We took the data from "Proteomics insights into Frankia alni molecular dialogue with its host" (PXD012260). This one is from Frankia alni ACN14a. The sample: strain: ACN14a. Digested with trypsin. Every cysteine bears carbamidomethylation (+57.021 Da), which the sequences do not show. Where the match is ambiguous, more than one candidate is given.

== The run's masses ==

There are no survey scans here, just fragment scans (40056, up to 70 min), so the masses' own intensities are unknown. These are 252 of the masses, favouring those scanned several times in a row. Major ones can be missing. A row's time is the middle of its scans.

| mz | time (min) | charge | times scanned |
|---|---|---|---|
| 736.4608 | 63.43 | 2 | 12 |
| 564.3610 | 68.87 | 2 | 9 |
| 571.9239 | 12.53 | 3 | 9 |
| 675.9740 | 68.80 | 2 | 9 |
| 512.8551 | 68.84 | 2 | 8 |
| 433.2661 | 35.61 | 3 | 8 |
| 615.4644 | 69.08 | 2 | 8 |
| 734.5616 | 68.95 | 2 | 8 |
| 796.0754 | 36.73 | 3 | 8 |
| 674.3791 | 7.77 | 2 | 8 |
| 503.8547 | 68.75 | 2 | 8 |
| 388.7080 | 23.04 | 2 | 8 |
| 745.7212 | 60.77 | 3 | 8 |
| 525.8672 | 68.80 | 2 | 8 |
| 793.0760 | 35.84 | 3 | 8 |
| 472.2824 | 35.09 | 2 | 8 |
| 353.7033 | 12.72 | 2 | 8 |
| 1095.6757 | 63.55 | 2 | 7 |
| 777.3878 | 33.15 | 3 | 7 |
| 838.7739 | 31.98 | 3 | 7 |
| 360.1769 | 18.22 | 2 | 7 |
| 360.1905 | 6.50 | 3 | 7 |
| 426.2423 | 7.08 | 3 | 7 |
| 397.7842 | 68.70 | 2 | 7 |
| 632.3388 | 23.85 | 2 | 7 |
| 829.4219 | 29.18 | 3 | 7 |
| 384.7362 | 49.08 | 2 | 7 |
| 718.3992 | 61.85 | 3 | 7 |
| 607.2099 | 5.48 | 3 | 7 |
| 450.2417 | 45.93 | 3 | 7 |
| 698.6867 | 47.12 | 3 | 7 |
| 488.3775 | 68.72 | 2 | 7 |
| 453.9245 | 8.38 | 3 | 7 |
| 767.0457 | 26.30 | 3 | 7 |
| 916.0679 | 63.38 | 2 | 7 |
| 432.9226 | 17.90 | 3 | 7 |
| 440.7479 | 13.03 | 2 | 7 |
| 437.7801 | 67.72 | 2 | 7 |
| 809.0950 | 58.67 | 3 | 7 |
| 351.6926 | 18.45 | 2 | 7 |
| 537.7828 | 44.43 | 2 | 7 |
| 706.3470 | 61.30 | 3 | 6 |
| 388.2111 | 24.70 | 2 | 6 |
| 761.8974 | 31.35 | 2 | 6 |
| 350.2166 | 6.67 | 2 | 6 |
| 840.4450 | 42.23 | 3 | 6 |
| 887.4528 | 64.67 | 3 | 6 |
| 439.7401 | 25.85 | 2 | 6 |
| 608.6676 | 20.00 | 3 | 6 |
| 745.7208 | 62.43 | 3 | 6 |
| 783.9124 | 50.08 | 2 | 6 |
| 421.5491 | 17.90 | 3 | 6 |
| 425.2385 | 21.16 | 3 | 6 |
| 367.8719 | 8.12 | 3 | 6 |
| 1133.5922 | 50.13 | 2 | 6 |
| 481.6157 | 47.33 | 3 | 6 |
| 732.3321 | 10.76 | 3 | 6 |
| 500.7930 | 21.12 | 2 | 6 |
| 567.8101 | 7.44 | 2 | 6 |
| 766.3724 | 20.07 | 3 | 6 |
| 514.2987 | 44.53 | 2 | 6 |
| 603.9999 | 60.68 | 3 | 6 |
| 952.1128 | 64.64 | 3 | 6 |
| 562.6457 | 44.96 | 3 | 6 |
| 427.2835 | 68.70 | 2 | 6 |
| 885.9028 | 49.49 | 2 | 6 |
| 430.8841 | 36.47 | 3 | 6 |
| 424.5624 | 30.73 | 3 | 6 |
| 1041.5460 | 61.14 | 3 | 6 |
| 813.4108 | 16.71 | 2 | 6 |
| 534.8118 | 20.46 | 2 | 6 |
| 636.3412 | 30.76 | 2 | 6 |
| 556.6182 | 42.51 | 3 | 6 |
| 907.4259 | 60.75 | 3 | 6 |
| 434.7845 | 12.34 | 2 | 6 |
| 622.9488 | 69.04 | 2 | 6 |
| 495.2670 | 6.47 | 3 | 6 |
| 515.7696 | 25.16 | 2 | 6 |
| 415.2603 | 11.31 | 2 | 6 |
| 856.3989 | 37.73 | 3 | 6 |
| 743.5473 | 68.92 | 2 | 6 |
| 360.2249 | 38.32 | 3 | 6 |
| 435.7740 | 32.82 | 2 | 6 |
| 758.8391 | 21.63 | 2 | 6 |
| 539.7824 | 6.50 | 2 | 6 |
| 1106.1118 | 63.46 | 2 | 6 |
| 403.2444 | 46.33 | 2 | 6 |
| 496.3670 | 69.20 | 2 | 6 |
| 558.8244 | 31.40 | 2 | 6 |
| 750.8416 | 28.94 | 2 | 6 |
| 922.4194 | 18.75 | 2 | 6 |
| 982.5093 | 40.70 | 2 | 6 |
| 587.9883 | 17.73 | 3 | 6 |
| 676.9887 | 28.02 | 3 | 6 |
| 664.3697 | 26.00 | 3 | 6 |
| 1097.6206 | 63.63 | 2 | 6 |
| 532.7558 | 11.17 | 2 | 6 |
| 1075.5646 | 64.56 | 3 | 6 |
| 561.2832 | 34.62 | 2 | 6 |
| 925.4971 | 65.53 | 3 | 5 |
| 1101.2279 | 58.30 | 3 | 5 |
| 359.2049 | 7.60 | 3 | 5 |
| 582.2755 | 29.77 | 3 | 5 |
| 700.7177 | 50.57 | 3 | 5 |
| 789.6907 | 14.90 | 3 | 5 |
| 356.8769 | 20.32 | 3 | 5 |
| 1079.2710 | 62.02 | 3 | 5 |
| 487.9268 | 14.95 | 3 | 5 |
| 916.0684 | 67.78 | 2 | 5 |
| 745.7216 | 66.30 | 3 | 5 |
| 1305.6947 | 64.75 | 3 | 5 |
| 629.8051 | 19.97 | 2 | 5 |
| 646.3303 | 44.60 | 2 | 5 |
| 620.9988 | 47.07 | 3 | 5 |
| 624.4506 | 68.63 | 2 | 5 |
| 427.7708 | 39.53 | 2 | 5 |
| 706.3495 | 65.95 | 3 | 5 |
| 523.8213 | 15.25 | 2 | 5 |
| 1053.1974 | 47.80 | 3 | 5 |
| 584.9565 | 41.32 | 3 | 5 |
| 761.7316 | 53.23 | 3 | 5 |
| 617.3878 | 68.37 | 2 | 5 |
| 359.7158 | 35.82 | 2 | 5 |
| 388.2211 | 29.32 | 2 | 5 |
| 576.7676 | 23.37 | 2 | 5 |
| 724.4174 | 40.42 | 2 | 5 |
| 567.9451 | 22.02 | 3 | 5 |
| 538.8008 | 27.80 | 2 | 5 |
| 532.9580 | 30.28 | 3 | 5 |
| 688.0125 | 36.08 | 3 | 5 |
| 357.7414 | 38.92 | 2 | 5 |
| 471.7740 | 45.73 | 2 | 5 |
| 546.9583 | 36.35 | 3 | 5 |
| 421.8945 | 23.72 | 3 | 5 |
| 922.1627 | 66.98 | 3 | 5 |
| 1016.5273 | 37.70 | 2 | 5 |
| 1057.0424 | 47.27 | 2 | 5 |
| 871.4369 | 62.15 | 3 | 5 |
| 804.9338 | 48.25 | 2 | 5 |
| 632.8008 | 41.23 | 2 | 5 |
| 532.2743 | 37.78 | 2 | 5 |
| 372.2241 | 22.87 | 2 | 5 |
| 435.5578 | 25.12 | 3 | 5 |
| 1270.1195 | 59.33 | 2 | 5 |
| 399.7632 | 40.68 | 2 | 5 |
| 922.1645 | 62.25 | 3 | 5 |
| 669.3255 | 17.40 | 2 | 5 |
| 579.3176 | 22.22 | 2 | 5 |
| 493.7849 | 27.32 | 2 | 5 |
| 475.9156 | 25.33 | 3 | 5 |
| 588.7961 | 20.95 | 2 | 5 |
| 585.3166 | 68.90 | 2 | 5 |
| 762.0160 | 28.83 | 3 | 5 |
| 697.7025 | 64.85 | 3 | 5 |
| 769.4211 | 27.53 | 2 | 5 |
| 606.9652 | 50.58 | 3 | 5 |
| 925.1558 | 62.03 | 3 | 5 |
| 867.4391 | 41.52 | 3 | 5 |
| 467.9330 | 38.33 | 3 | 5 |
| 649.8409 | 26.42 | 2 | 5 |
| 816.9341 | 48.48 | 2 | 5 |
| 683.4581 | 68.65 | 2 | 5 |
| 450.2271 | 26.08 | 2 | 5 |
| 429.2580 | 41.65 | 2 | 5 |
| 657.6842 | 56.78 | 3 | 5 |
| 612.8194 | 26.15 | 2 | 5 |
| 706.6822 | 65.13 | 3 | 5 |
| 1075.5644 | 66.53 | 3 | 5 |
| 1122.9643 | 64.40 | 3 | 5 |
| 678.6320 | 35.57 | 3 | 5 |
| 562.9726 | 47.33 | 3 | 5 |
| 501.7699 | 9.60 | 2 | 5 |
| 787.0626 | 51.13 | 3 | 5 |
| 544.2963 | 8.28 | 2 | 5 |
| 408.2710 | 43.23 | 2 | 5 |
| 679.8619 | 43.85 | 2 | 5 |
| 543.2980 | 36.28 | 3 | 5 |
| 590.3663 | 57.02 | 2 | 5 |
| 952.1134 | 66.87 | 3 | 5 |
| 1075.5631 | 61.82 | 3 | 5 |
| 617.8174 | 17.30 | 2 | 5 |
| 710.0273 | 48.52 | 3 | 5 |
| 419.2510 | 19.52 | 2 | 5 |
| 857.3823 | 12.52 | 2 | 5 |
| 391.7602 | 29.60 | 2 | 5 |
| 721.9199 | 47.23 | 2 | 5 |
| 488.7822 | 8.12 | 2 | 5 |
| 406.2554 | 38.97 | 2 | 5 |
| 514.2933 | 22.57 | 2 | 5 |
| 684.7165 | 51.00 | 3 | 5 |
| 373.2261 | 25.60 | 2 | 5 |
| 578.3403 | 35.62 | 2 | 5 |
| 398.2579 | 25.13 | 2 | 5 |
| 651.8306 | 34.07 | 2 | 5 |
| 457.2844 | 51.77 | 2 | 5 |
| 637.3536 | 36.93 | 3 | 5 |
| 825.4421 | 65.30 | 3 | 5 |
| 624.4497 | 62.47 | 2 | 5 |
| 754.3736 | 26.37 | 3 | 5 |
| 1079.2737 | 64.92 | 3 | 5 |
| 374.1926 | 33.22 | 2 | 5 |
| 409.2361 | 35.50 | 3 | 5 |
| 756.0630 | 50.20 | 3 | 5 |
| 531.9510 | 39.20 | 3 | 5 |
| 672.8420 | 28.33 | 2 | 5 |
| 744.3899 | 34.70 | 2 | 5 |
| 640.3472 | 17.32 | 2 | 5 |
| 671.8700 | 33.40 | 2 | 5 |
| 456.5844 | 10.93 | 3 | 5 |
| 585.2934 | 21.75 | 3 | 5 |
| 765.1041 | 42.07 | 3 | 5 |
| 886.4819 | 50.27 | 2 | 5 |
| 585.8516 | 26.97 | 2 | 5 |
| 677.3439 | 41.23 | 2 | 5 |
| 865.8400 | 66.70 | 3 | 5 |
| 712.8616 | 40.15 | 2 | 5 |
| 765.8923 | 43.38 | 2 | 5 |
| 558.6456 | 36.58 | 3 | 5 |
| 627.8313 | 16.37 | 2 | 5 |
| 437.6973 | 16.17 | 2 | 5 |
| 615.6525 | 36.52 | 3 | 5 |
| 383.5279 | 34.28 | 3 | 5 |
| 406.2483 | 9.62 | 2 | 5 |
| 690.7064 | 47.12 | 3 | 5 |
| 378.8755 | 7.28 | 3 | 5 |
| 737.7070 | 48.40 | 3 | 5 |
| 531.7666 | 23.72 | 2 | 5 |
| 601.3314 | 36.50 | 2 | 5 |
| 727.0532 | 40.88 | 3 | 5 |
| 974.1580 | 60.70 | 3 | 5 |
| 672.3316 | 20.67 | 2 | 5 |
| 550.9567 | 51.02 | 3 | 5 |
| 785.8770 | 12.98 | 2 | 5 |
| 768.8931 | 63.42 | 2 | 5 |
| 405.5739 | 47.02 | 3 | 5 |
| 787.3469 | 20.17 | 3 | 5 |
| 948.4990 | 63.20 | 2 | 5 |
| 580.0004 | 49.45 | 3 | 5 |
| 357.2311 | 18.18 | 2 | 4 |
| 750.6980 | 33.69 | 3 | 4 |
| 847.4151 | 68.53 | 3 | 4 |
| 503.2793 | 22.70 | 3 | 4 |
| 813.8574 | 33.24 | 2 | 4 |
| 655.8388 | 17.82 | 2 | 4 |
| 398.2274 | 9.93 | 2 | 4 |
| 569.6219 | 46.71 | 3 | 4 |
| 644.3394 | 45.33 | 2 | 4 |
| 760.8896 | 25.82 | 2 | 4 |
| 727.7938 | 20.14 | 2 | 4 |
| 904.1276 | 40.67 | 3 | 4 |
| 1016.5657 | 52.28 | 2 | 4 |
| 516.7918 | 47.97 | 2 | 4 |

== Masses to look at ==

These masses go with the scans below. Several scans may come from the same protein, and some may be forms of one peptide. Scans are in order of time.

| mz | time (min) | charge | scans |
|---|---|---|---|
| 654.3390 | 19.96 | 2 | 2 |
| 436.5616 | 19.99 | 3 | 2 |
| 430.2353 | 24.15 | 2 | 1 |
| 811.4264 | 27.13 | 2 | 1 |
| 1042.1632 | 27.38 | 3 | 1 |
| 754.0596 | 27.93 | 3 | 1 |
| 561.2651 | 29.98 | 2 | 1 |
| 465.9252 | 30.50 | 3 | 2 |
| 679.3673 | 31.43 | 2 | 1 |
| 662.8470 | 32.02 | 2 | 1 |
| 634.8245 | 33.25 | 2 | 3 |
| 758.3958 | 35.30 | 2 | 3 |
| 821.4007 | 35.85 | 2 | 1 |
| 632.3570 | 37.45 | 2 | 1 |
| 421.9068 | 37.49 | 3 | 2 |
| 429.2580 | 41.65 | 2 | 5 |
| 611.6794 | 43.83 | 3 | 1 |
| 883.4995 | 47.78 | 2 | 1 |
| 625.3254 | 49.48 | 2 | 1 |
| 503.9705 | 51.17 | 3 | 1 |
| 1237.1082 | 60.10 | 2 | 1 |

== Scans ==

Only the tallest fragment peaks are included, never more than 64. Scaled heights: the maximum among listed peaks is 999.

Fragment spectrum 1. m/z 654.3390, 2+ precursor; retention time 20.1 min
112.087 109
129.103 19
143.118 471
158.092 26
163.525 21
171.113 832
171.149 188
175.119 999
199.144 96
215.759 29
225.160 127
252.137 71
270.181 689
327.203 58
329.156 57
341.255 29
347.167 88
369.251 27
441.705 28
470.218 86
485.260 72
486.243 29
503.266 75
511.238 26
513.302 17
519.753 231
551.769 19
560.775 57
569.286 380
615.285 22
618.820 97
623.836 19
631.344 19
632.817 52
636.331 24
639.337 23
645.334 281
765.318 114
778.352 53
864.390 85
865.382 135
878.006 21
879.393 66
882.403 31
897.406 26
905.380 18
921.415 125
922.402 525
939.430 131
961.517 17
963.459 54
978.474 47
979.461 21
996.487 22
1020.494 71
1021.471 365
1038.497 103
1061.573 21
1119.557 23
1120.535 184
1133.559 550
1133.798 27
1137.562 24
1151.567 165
Fragment annotation:
mz,ion
112.087,immonium R-NH3
143.118,a2
158.092,y1-NH3
171.113,b2
171.149,internal VV-CO
175.119,y1
199.144,internal VV
270.181,b3
329.156,y3-H2O
341.255,a4
347.167,y3
369.251,b4
441.705,y7²⁺
470.218,y8²⁺
485.260,y4-H2O
486.243,y4-NH3
503.266,y4
511.238,y9-NH3²⁺
513.302,b6
519.753,y9²⁺
560.775,y10-NH3²⁺
569.286,y10²⁺
615.285,y5-NH3
618.820,y11²⁺
645.334,precursor-H2O²⁺
778.352,y6-NH3
864.390,y7-H2O
865.382,y7-NH3
882.403,y7
921.415,y8-H2O
922.402,y8-NH3
939.430,y8
961.517,b9
1020.494,y9-H2O
1021.471,y9-NH3
1038.497,y9
1119.557,y10-H2O
1120.535,y10-NH3
1133.559,b11
1137.562,y10
Plausible peptides:
1. AVVVGSYERGDR [0.99]

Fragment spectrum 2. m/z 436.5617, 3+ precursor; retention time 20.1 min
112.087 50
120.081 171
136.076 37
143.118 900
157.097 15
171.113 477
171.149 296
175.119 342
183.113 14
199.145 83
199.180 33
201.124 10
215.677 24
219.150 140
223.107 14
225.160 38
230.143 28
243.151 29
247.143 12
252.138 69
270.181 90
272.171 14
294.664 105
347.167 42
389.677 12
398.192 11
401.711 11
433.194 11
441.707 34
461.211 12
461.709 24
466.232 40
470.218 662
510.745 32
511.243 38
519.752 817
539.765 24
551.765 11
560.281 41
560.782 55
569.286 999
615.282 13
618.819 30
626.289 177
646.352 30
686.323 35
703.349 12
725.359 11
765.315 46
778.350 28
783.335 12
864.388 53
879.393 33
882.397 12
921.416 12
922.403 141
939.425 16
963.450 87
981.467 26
The same neutral mass as scan 1, in a different charge state and at about the same time. Recurring here: that scan's y1, y3, y7²⁺, y8, y8²⁺, y9²⁺, y10²⁺ and y11²⁺.
Fragment annotation:
mz,ion
112.087,immonium R-NH3
136.076,immonium Y
143.118,a2
157.097,internal VG
171.113,b2
171.149,internal VV-CO
175.119,y1
199.145,internal VV
252.138,y4²⁺
270.181,b3
347.167,y3
389.677,y6-NH3²⁺
398.192,y6²⁺
433.194,y7-NH3²⁺
441.707,y7²⁺
461.211,y8-H2O²⁺
461.709,y8-NH3²⁺
470.218,y8²⁺
510.745,y9-H2O²⁺
511.243,y9-NH3²⁺
519.752,y9²⁺
560.281,y10-H2O²⁺
560.782,y10-H2O²⁺ iso1
569.286,y10²⁺
615.282,y5-NH3
618.819,y11²⁺
778.350,y6-NH3
921.416,y8-H2O
922.403,y8-NH3
939.425,y8
Plausible peptides:
1. AVVVGSYERGDR [0.99]

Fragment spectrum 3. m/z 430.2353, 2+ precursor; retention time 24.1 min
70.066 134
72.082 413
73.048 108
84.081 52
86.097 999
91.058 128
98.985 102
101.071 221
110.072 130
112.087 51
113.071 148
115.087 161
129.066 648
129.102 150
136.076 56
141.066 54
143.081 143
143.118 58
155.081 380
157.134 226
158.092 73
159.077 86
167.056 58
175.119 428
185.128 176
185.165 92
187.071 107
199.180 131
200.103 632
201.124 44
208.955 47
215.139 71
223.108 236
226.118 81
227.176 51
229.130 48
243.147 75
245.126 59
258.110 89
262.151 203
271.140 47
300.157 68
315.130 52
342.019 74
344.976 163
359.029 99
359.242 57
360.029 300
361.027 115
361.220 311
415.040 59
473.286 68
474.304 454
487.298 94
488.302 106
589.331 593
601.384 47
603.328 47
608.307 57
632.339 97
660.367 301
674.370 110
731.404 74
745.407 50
Fragment annotation:
mz,ion
72.082,immonium V
86.097,immonium L/I
101.071,a2
112.087,immonium R-NH3
115.087,internal AA-CO
129.066,b2
143.081,internal AA
158.092,y1-NH3
159.077,internal AD-CO
175.119,y1
187.071,internal AD
200.103,b3
243.147,a4
245.126,y2-NH3
258.110,internal AAD
262.151,y2
271.140,b4
300.157,internal ADL
315.130,internal GAAD
361.220,y3
474.304,y4
589.331,y5
660.367,y6
731.404,y7
Plausible peptides:
1. AGAADLVSR [0.99]

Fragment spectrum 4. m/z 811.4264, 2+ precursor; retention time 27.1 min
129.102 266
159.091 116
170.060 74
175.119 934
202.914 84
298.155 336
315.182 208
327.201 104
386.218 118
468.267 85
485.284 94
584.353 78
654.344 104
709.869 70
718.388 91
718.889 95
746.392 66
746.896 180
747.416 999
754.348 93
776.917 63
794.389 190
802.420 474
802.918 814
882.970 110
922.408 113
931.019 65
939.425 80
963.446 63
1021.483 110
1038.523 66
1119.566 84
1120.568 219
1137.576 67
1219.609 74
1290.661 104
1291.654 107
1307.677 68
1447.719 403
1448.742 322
Relative to scan 1, this peptide measures about 314.17 Da heavier. The peaks in common include that scan's y1, y8 and y10. Moved by the same mass: scan 1's b2 to 485.284 (b4 here), b3 to 584.353 (b5 here), b11 to 1447.719 (b13 here).
Fragment annotation:
mz,ion
159.091,immonium W
175.119,y1
298.155,b2-NH3
315.182,b2
386.218,b3
468.267,b4-NH3
485.284,b4
584.353,b5
654.344,y12²⁺
709.869,y13-NH3²⁺
718.388,y13²⁺
718.889,y13²⁺ iso1
802.420,precursor-H2O²⁺
802.918,precursor-NH3²⁺
922.408,y8-NH3
939.425,y8
1021.483,y9-NH3
1119.566,b10
1137.576,y10
1219.609,y11-NH3
1290.661,y12-NH3
1291.654,y12-NH3 iso1
1307.677,y12
1447.719,b13
Plausible peptides:
1. WKAVVVGSYERGDR [0.99]

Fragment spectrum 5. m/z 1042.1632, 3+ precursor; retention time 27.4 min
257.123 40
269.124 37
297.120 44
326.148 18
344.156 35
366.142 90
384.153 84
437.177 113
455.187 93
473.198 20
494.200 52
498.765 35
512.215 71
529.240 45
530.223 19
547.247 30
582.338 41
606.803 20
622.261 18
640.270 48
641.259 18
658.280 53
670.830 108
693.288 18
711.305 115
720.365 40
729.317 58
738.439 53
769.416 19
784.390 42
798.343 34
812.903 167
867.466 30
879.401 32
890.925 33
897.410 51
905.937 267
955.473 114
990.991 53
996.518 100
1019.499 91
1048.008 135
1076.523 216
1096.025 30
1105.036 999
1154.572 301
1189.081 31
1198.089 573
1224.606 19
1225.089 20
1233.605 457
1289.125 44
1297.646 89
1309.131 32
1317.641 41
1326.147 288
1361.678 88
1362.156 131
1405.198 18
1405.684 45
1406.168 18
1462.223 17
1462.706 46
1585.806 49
Fragment annotation: no ion series assigned
Plausible peptides: unassigned

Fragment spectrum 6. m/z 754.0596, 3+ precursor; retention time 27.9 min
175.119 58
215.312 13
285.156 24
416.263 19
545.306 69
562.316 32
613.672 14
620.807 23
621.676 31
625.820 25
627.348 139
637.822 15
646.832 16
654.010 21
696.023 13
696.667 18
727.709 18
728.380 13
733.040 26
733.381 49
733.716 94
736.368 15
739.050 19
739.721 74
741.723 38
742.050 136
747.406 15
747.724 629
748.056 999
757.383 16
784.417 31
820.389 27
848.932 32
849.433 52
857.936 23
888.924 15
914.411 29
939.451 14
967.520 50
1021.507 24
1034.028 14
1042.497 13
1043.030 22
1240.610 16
Fragment annotation: no ion series assigned
Plausible peptides: unknown

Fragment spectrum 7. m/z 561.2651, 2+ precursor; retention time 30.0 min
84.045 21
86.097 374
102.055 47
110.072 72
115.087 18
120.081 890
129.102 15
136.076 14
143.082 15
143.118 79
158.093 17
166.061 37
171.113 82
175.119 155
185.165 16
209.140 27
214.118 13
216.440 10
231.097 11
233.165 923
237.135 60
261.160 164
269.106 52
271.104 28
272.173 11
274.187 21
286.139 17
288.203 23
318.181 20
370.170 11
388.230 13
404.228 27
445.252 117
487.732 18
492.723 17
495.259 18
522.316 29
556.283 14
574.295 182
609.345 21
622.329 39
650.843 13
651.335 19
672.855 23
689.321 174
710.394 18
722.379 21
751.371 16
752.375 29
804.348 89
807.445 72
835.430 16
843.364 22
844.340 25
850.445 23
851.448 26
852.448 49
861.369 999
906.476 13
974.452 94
Fragment annotation:
mz,ion
84.045,immonium E-H2O
86.097,immonium L/I
102.055,immonium E
120.081,immonium F
143.118,internal LG-CO
158.093,y1-NH3
171.113,internal LG
175.119,y1
214.118,internal NV
233.165,a2
261.160,b2
274.187,y2
286.139,internal LGD
318.181,b3
388.230,y3
445.252,y4
487.732,y9²⁺
556.283,y5-H2O
574.295,y5
689.321,y6
804.348,y7
843.364,y8-H2O
844.340,y8-NH3
861.369,y8
974.452,y9
Plausible peptides:
1. FLGDDEGNVR [0.99]

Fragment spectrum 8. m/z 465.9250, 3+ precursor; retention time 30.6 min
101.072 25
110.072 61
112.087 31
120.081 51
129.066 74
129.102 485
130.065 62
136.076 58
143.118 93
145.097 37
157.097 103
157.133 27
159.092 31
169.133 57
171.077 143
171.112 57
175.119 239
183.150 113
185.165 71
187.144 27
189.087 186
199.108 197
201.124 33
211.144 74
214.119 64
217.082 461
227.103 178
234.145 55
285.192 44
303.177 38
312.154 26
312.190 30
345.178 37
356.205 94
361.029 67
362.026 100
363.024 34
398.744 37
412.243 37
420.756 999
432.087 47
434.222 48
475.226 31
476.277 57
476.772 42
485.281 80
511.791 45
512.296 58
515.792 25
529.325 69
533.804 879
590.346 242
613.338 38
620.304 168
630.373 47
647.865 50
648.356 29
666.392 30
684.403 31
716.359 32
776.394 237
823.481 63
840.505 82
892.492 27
Fragment annotation:
mz,ion
112.087,immonium R-NH3
171.112,internal TP-CO
175.119,y1
183.150,internal LP-CO
189.087,a2
199.108,internal TP
211.144,internal LP
217.082,b2
227.103,internal PE
312.154,b3-H2O
312.190,internal PIT
356.205,y9³⁺
412.243,y7-NH3²⁺
420.756,y7²⁺
476.277,y8-H2O²⁺
485.281,y8²⁺
512.296,y4-NH3
529.325,y4
533.804,y9²⁺
590.346,y10²⁺
613.338,y5-NH3
630.373,y5
647.865,y11²⁺
666.392,internal PITPTR
823.481,y7-NH3
840.505,y7
Plausible peptides:
1. TDLPEPITPTRR [0.99]

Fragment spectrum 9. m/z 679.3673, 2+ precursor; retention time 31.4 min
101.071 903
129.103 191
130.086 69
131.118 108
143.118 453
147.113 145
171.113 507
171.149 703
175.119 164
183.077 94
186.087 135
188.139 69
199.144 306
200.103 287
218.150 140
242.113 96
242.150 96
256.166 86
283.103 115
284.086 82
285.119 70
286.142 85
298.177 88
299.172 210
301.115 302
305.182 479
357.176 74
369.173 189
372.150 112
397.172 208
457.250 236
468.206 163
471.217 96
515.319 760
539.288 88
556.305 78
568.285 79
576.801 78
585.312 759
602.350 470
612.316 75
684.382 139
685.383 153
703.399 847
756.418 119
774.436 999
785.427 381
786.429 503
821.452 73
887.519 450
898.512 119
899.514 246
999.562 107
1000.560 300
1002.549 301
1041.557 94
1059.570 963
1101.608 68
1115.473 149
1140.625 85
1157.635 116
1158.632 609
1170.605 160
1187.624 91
Fragment annotation:
mz,ion
101.071,immonium Q
129.103,y1-H2O
130.086,y1-NH3
143.118,a2
147.113,y1
171.113,b2
186.087,internal QG
200.103,internal AQ
218.150,y2
286.142,internal GDL
298.177,internal SPI
299.172,b3
301.115,internal QGD
305.182,y3
357.176,internal GDLA
372.150,internal AQGD
471.217,b5
515.319,y5
585.312,y12-H2O²⁺
602.350,y6
685.383,y7-H2O
703.399,y7
756.418,y8-H2O
774.436,y8
887.519,y9
1002.549,y10
1041.557,y11-H2O
1059.570,y11
1170.605,y12-NH3
1187.624,y12
Plausible peptides:
1. VAQGDLATSPISAK [0.99]

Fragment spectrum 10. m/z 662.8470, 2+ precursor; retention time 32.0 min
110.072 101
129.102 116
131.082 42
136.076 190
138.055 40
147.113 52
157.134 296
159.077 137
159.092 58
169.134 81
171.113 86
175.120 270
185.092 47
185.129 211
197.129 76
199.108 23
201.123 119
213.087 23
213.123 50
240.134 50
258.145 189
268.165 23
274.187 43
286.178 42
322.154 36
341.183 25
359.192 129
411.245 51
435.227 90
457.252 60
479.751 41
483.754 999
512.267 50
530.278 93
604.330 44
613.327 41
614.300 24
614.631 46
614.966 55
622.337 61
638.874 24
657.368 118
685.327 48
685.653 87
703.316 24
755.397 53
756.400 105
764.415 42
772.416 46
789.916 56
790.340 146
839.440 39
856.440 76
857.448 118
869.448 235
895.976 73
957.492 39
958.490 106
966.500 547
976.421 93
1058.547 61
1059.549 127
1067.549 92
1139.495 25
Fragment annotation:
mz,ion
131.082,a2
159.077,b2
171.113,internal AV
175.120,y1
185.092,internal PD-CO
199.108,internal TP
201.123,internal VT
213.087,internal PD
240.134,b3-H2O
258.145,b3
268.165,internal LGP
341.183,b4-H2O
359.192,b4
435.227,y9²⁺
457.252,y5
483.754,y10²⁺
657.368,y7
869.448,y9
966.500,y10
1067.549,y11
Plausible peptides:
1. SAVTPPDSLGPAGR [0.99]

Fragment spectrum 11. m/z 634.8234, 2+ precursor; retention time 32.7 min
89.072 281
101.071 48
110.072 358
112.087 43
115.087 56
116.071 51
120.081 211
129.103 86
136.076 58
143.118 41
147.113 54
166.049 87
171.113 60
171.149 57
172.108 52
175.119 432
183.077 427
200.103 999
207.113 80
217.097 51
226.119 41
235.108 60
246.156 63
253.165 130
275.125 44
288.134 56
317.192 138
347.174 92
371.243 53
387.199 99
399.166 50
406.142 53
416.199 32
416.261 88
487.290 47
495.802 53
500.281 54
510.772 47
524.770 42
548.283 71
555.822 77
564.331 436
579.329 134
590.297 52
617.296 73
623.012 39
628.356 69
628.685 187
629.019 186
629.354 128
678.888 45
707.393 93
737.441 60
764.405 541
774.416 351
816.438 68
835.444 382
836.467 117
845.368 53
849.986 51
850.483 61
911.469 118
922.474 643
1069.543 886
Fragment annotation:
mz,ion
101.071,immonium Q
112.087,immonium R-NH3
120.081,immonium F
136.076,immonium Y
143.118,internal VA-CO
171.113,internal VA
172.108,a2
175.119,y1
183.077,b2-NH3
200.103,b2
207.113,internal FS-CO
217.097,internal FS-H2O
235.108,internal FS
246.156,y2
317.192,y3
347.174,b3
416.261,y4
579.329,y5
590.297,y11-H2O²⁺
764.405,y7
835.444,y8
922.474,y9
1069.543,y10
Plausible peptides:
1. AQFSAGQYVAAR [0.99]

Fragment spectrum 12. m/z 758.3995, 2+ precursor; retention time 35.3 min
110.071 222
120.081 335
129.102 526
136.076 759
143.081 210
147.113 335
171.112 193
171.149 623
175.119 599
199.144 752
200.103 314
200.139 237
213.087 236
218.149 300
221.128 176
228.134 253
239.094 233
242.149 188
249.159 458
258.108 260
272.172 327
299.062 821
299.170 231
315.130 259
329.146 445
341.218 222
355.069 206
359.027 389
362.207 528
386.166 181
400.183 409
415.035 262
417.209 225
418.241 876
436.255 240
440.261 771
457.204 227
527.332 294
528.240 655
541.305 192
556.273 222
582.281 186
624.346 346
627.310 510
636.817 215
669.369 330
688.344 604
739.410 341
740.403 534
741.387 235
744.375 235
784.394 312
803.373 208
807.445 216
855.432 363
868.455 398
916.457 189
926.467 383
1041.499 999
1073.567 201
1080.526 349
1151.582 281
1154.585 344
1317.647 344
Fragment annotation:
mz,ion
136.076,immonium Y
171.149,a2
175.119,y1
199.144,b2
258.108,internal DAA
315.130,internal ADQ
362.207,b3
386.166,internal AADQ
440.261,y4
541.305,y5
669.369,y6
784.394,y7
855.432,y8
926.467,y9
1041.499,y10
1154.585,y11
1317.647,y12
Plausible peptides:
1. VVYIDAADQTPPAR [0.90]
Probable second peptide in the scan: RLTGVPDEPDAFAK [z=2] - y1 147.113, y2 218.149, y4 436.255, b5 527.332, b7 739.410, b8 868.455, b10 1080.526

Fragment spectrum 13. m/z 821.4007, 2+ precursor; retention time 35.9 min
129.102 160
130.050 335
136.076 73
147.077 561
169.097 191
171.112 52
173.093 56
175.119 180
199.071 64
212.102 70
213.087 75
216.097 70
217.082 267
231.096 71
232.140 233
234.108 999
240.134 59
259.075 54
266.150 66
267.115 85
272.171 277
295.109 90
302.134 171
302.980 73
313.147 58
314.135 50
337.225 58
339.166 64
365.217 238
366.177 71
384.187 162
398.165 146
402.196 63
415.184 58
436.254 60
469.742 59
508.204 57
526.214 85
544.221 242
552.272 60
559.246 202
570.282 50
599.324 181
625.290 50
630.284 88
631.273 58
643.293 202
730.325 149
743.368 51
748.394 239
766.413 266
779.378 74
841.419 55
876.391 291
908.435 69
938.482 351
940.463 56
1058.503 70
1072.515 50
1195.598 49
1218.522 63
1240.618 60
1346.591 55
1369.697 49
Fragment annotation:
mz,ion
130.050,y1-NH3
147.077,y1
169.097,internal AP
173.093,b2
212.102,b3-H2O
213.087,internal ET-H2O
216.097,y2-H2O
217.082,y2-NH3
231.096,internal ET
234.108,y2
240.134,internal APA
266.150,internal PAP
313.147,b4-H2O
314.135,internal PSE
365.217,internal PAPV
384.187,b5-H2O
402.196,b5
415.184,internal PSET
544.221,internal PSETE
552.272,b7-H2O
570.282,b7
643.293,internal PSETEV
748.394,b9-H2O
766.413,b9
876.391,y8
1072.515,y10
1240.618,y12
Plausible peptides:
1. ATGTAPAPVPSETEVSQ [0.90]

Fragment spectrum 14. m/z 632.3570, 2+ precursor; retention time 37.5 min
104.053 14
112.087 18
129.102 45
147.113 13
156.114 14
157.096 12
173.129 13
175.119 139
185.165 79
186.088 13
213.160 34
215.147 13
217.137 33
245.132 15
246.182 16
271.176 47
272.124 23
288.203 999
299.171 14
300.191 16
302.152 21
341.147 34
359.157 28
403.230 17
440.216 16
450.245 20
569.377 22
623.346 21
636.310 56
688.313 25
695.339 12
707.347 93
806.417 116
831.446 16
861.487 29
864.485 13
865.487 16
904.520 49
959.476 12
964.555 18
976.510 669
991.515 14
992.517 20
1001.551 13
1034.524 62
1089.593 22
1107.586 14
Fragment annotation:
mz,ion
112.087,immonium R-NH3
175.119,y1
185.165,a2
213.160,b2
271.176,y2-NH3
288.203,y2
300.191,b3
403.230,y3
569.377,b5
623.346,precursor-H2O²⁺
695.339,y5
861.487,b7
959.476,b8-NH3
976.510,b8
1034.524,y8-NH3
1089.593,b9
Plausible peptides:
1. VLSIRYEDLR [0.99]
Probable second peptide in the scan: VGDSVVAGEAFGR [z=2] - b2 157.096, b3 272.124, b4 359.157, y4 450.245, y6 636.310, y7 707.347, y8 806.417, y10 992.517

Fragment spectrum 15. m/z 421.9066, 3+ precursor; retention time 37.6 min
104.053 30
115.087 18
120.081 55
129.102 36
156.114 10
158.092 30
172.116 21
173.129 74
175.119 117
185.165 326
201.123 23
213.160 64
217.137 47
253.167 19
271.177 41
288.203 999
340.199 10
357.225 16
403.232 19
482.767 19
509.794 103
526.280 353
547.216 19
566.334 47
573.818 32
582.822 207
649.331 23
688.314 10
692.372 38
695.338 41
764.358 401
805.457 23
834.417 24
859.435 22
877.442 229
The same neutral mass as scan 14, in a different charge state and at about the same time. Shared peaks include that scan's b2, y1, y2, y3 and y5.
Fragment annotation:
mz,ion
158.092,y1-NH3
173.129,internal LS-CO
175.119,y1
185.165,a2
201.123,internal LS
213.160,b2
271.177,y2-NH3
288.203,y2
357.225,internal SIR
403.232,y3
482.767,y7²⁺
526.280,y8²⁺
573.818,y9-H2O²⁺
582.822,y9²⁺
695.338,y5
834.417,y6-NH3
Plausible peptides:
1. VLSIRYEDLR [0.99]

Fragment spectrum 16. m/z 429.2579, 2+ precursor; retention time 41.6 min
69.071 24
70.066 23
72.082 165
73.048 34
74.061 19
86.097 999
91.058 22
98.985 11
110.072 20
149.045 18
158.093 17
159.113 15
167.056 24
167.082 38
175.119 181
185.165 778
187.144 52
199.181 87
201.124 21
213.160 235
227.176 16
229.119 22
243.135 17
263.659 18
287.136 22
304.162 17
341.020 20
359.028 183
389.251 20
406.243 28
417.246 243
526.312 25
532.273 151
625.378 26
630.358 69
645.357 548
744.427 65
Fragment annotation:
mz,ion
72.082,immonium V
86.097,immonium L/I
158.093,y1-NH3
175.119,y1
185.165,a2
201.124,internal LD-CO
213.160,b2
229.119,internal LD
243.135,internal LE
287.136,y2-NH3
304.162,y2
417.246,y3
532.273,y4
645.357,y5
744.427,y6
Plausible peptides:
1. IVLDLER [0.99]

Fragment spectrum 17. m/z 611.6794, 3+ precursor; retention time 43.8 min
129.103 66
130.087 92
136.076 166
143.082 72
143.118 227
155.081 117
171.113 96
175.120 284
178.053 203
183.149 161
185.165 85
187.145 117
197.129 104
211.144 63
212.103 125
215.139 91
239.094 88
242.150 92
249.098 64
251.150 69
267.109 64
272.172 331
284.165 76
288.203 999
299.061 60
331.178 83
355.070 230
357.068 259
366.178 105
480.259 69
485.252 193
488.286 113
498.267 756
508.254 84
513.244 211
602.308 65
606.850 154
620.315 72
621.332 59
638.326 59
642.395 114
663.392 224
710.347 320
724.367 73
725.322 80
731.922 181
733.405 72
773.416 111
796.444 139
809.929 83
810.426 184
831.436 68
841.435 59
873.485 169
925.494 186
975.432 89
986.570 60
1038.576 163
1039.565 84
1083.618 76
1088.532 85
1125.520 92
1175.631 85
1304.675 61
Fragment annotation:
mz,ion
143.082,b2
175.120,y1
242.150,b3
288.203,y2
366.178,internal VEH
480.259,a5
488.286,b10²⁺
508.254,b5
606.850,y11²⁺
621.332,b6
663.392,y12²⁺
731.922,y13²⁺
773.416,b15²⁺
796.444,y14²⁺
841.435,y7-NH3
Plausible peptides:
1. AAVEHLALAVAMRPDIR [0.99]
Probable second peptide in the scan: GHLAGTTIPLGSSPVTIGR [z=3] - b7 638.326, y6 642.395, y9 873.485, y10 986.570, y11 1083.618

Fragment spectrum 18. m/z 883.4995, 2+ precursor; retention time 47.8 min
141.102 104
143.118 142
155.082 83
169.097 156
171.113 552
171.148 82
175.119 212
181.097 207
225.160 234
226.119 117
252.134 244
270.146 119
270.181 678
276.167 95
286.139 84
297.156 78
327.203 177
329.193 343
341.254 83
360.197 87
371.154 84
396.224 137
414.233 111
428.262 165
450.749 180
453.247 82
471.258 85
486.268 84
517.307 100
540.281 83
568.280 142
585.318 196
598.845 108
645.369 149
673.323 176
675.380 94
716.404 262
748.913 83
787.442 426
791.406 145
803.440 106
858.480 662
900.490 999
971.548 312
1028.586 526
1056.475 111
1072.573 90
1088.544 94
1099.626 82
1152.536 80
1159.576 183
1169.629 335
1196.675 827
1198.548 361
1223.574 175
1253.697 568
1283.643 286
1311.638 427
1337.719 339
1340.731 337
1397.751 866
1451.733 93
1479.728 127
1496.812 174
Fragment annotation:
mz,ion
141.102,internal PA-CO
143.118,a2
155.082,internal GP
169.097,internal PA
171.113,b2
175.119,y1
226.119,internal GPA
270.181,b3
276.167,y2
327.203,internal AVVG
471.258,internal QQLT
517.307,y4
598.845,y12²⁺
645.369,y5
716.404,y6
748.913,y16²⁺
787.442,y7
858.480,y8
1028.586,y10
1099.626,y11
1196.675,y12
1253.697,y13
1340.731,y14
1397.751,y15
1496.812,y16
Plausible peptides:
1. VAVVGSGPAGLAAAQQLTR [0.99]
Probable second peptide in the scan: MDNLVDRPDAAIPAPTAPGATLTGAGR [z=3] - y4 360.197, y7 675.380, y9 803.440, y10 900.490, b9 1056.475, y12 1072.573, y13 1169.629, b11 1198.548, b12 1311.638, y15 1337.719, b14 1479.728

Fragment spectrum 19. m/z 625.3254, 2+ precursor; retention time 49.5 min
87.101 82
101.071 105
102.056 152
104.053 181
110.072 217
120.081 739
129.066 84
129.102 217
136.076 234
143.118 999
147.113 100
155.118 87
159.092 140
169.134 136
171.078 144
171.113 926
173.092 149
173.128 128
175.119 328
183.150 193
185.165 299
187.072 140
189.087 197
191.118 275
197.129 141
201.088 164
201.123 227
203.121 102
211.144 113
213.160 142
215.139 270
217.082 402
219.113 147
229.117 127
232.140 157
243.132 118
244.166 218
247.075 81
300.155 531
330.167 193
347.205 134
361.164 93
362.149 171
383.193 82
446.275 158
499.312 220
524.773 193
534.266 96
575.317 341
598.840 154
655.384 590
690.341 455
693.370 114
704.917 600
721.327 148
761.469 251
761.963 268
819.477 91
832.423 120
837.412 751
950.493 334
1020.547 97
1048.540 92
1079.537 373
Fragment annotation:
mz,ion
102.056,immonium E
120.081,immonium F
143.118,a2
171.113,b2
175.119,y1
300.155,b3
330.167,internal EVT
347.205,y3
446.275,y4
575.317,y5
690.341,y6
837.412,y7
950.493,y8
1079.537,y9
Plausible peptides:
1. AVELFDEVTAR [0.99]

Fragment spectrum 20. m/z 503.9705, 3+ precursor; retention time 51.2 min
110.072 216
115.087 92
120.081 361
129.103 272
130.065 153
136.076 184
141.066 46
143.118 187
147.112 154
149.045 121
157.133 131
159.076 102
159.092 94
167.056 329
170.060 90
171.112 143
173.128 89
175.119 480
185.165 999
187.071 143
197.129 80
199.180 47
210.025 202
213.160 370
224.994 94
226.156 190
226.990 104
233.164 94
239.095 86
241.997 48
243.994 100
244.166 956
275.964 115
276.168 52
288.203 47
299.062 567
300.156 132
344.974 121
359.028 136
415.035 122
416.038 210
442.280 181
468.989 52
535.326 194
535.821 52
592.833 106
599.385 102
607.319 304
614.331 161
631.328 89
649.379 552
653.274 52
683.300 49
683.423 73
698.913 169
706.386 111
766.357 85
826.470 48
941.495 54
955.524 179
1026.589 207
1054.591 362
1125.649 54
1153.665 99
Fragment annotation:
mz,ion
129.103,y1-H2O
147.112,y1
185.165,a2
213.160,b2
226.156,y2-H2O
244.166,y2
535.326,y9²⁺
592.833,y10²⁺
649.379,y11²⁺
698.913,y12²⁺
Plausible peptides:
1. IVLDLERLSQVPK [0.99]

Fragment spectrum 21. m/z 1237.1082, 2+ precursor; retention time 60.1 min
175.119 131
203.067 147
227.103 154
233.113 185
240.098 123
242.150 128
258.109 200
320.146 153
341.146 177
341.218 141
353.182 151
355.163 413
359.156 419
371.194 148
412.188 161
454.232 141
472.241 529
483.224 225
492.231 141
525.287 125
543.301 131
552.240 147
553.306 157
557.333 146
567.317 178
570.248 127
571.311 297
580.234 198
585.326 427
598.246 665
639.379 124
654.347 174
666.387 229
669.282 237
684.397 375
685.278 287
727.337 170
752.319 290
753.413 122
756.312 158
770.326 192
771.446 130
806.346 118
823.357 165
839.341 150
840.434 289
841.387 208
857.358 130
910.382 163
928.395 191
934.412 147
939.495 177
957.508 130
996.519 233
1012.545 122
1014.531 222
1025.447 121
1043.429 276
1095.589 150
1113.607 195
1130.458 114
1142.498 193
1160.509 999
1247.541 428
Fragment annotation:
mz,ion
233.113,y2
258.109,internal ADA
320.146,y3
341.146,internal TEQ-H2O
341.218,internal QLV
353.182,internal EQL-H2O
355.163,internal PEQ
359.156,internal TEQ
371.194,internal EQL
454.232,b4-H2O
472.241,b4
483.224,internal PEQGA
492.231,y5
557.333,a5
567.317,b5-H2O
585.326,b5
598.246,internal PEQGAD
666.387,b6-H2O
684.397,b6
753.413,b7-H2O
934.412,y10
939.495,b8-H2O
957.508,b8
996.519,b9-H2O
1014.531,b9
1095.589,b10-H2O
1113.607,b10
1142.498,y12-H2O
1160.509,y12
1247.541,y13
Plausible peptides:
1. LTEQLVSWGVLSPEQGADATASDV [0.99]

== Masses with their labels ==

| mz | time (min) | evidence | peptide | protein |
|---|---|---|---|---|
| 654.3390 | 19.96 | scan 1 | AVVVGSYERGDR | Transcriptional regulator (DNA-binding protein) (Q0RF75) |
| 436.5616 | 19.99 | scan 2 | AVVVGSYERGDR | Transcriptional regulator (DNA-binding protein) (Q0RF75) |
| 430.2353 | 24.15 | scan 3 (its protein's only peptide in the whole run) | AGAADLVSR | DUF962 domain-containing protein (Q0RPI4) (rests on one peptide) |
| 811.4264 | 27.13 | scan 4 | WKAVVVGSYERGDR | Transcriptional regulator (DNA-binding protein) (Q0RF75) |
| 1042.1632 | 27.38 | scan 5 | unlabelled | - |
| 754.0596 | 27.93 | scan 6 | unlabelled | - |
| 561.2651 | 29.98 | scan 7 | FLGDDEGNVR | gltD |
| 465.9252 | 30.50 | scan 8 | TDLPEPITPTRR | gltD |
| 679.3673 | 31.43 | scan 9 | VAQGDLATSPISAK | gltD |
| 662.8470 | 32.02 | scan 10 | SAVTPPDSLGPAGR | Uncharacterized protein (Q0RH91) |
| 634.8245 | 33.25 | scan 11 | AQFSAGQYVAAR | Uncharacterized protein (Q0RFB8) |
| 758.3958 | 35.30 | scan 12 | VVYIDAADQTPPAR | Uncharacterized protein (Q0RH91) |
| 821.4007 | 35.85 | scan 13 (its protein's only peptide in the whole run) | ATGTAPAPVPSETEVSQ | ChsH2 C-terminal OB-fold domain-containing protein (Q0RKB1) (rests on one peptide) |
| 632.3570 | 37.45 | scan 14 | VLSIRYEDLR | Transcriptional regulator (DNA-binding protein) (Q0RF75) |
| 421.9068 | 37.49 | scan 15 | VLSIRYEDLR | Transcriptional regulator (DNA-binding protein) (Q0RF75) |
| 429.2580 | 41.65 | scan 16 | IVLDLER | Transcriptional regulator (DNA-binding protein) (Q0RF75) |
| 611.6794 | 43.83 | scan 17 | AAVEHLALAVAMRPDIR | Uncharacterized protein (Q0RFB8) |
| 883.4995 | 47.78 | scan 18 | VAVVGSGPAGLAAAQQLTR | gltD |
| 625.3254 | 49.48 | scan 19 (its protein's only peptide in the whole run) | AVELFDEVTAR | Peptidase M24 domain-containing protein (Q0RAK5) (rests on one peptide) |
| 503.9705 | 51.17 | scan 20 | IVLDLERLSQVPK | Transcriptional regulator (DNA-binding protein) (Q0RF75) |
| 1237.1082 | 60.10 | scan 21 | LTEQLVSWGVLSPEQGADATASDV | Transcriptional regulator (DNA-binding protein) (Q0RF75) |

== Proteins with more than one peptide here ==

- Scans 1, 2, 4, 14, 15, 16, 20 and 21: 6 peptides of Transcriptional regulator (DNA-binding protein) (FRAAL5240, Q0RF75). These scans cover residues 38-51, 88-100, 124-133 and 146-169 of its 169 residues.
- Scans 7, 8, 9 and 18: 4 peptides of Glutamate synthase, small subunit, nucleotide-binding, 4Fe-4S protein (gltD, Q0RFY4). These scans cover residues 159-177, 280-293, 368-377 and 482-493 of its 493 residues.
- Scans 10 and 12: 2 peptides of Uncharacterized protein (FRAAL4498, Q0RH91). These scans cover residues 77-104 of its 119 residues.
- Scans 11 and 17: 2 peptides of Uncharacterized protein (FRAAL5188, Q0RFB8). These scans cover residues 72-83 and 115-131 of its 147 residues.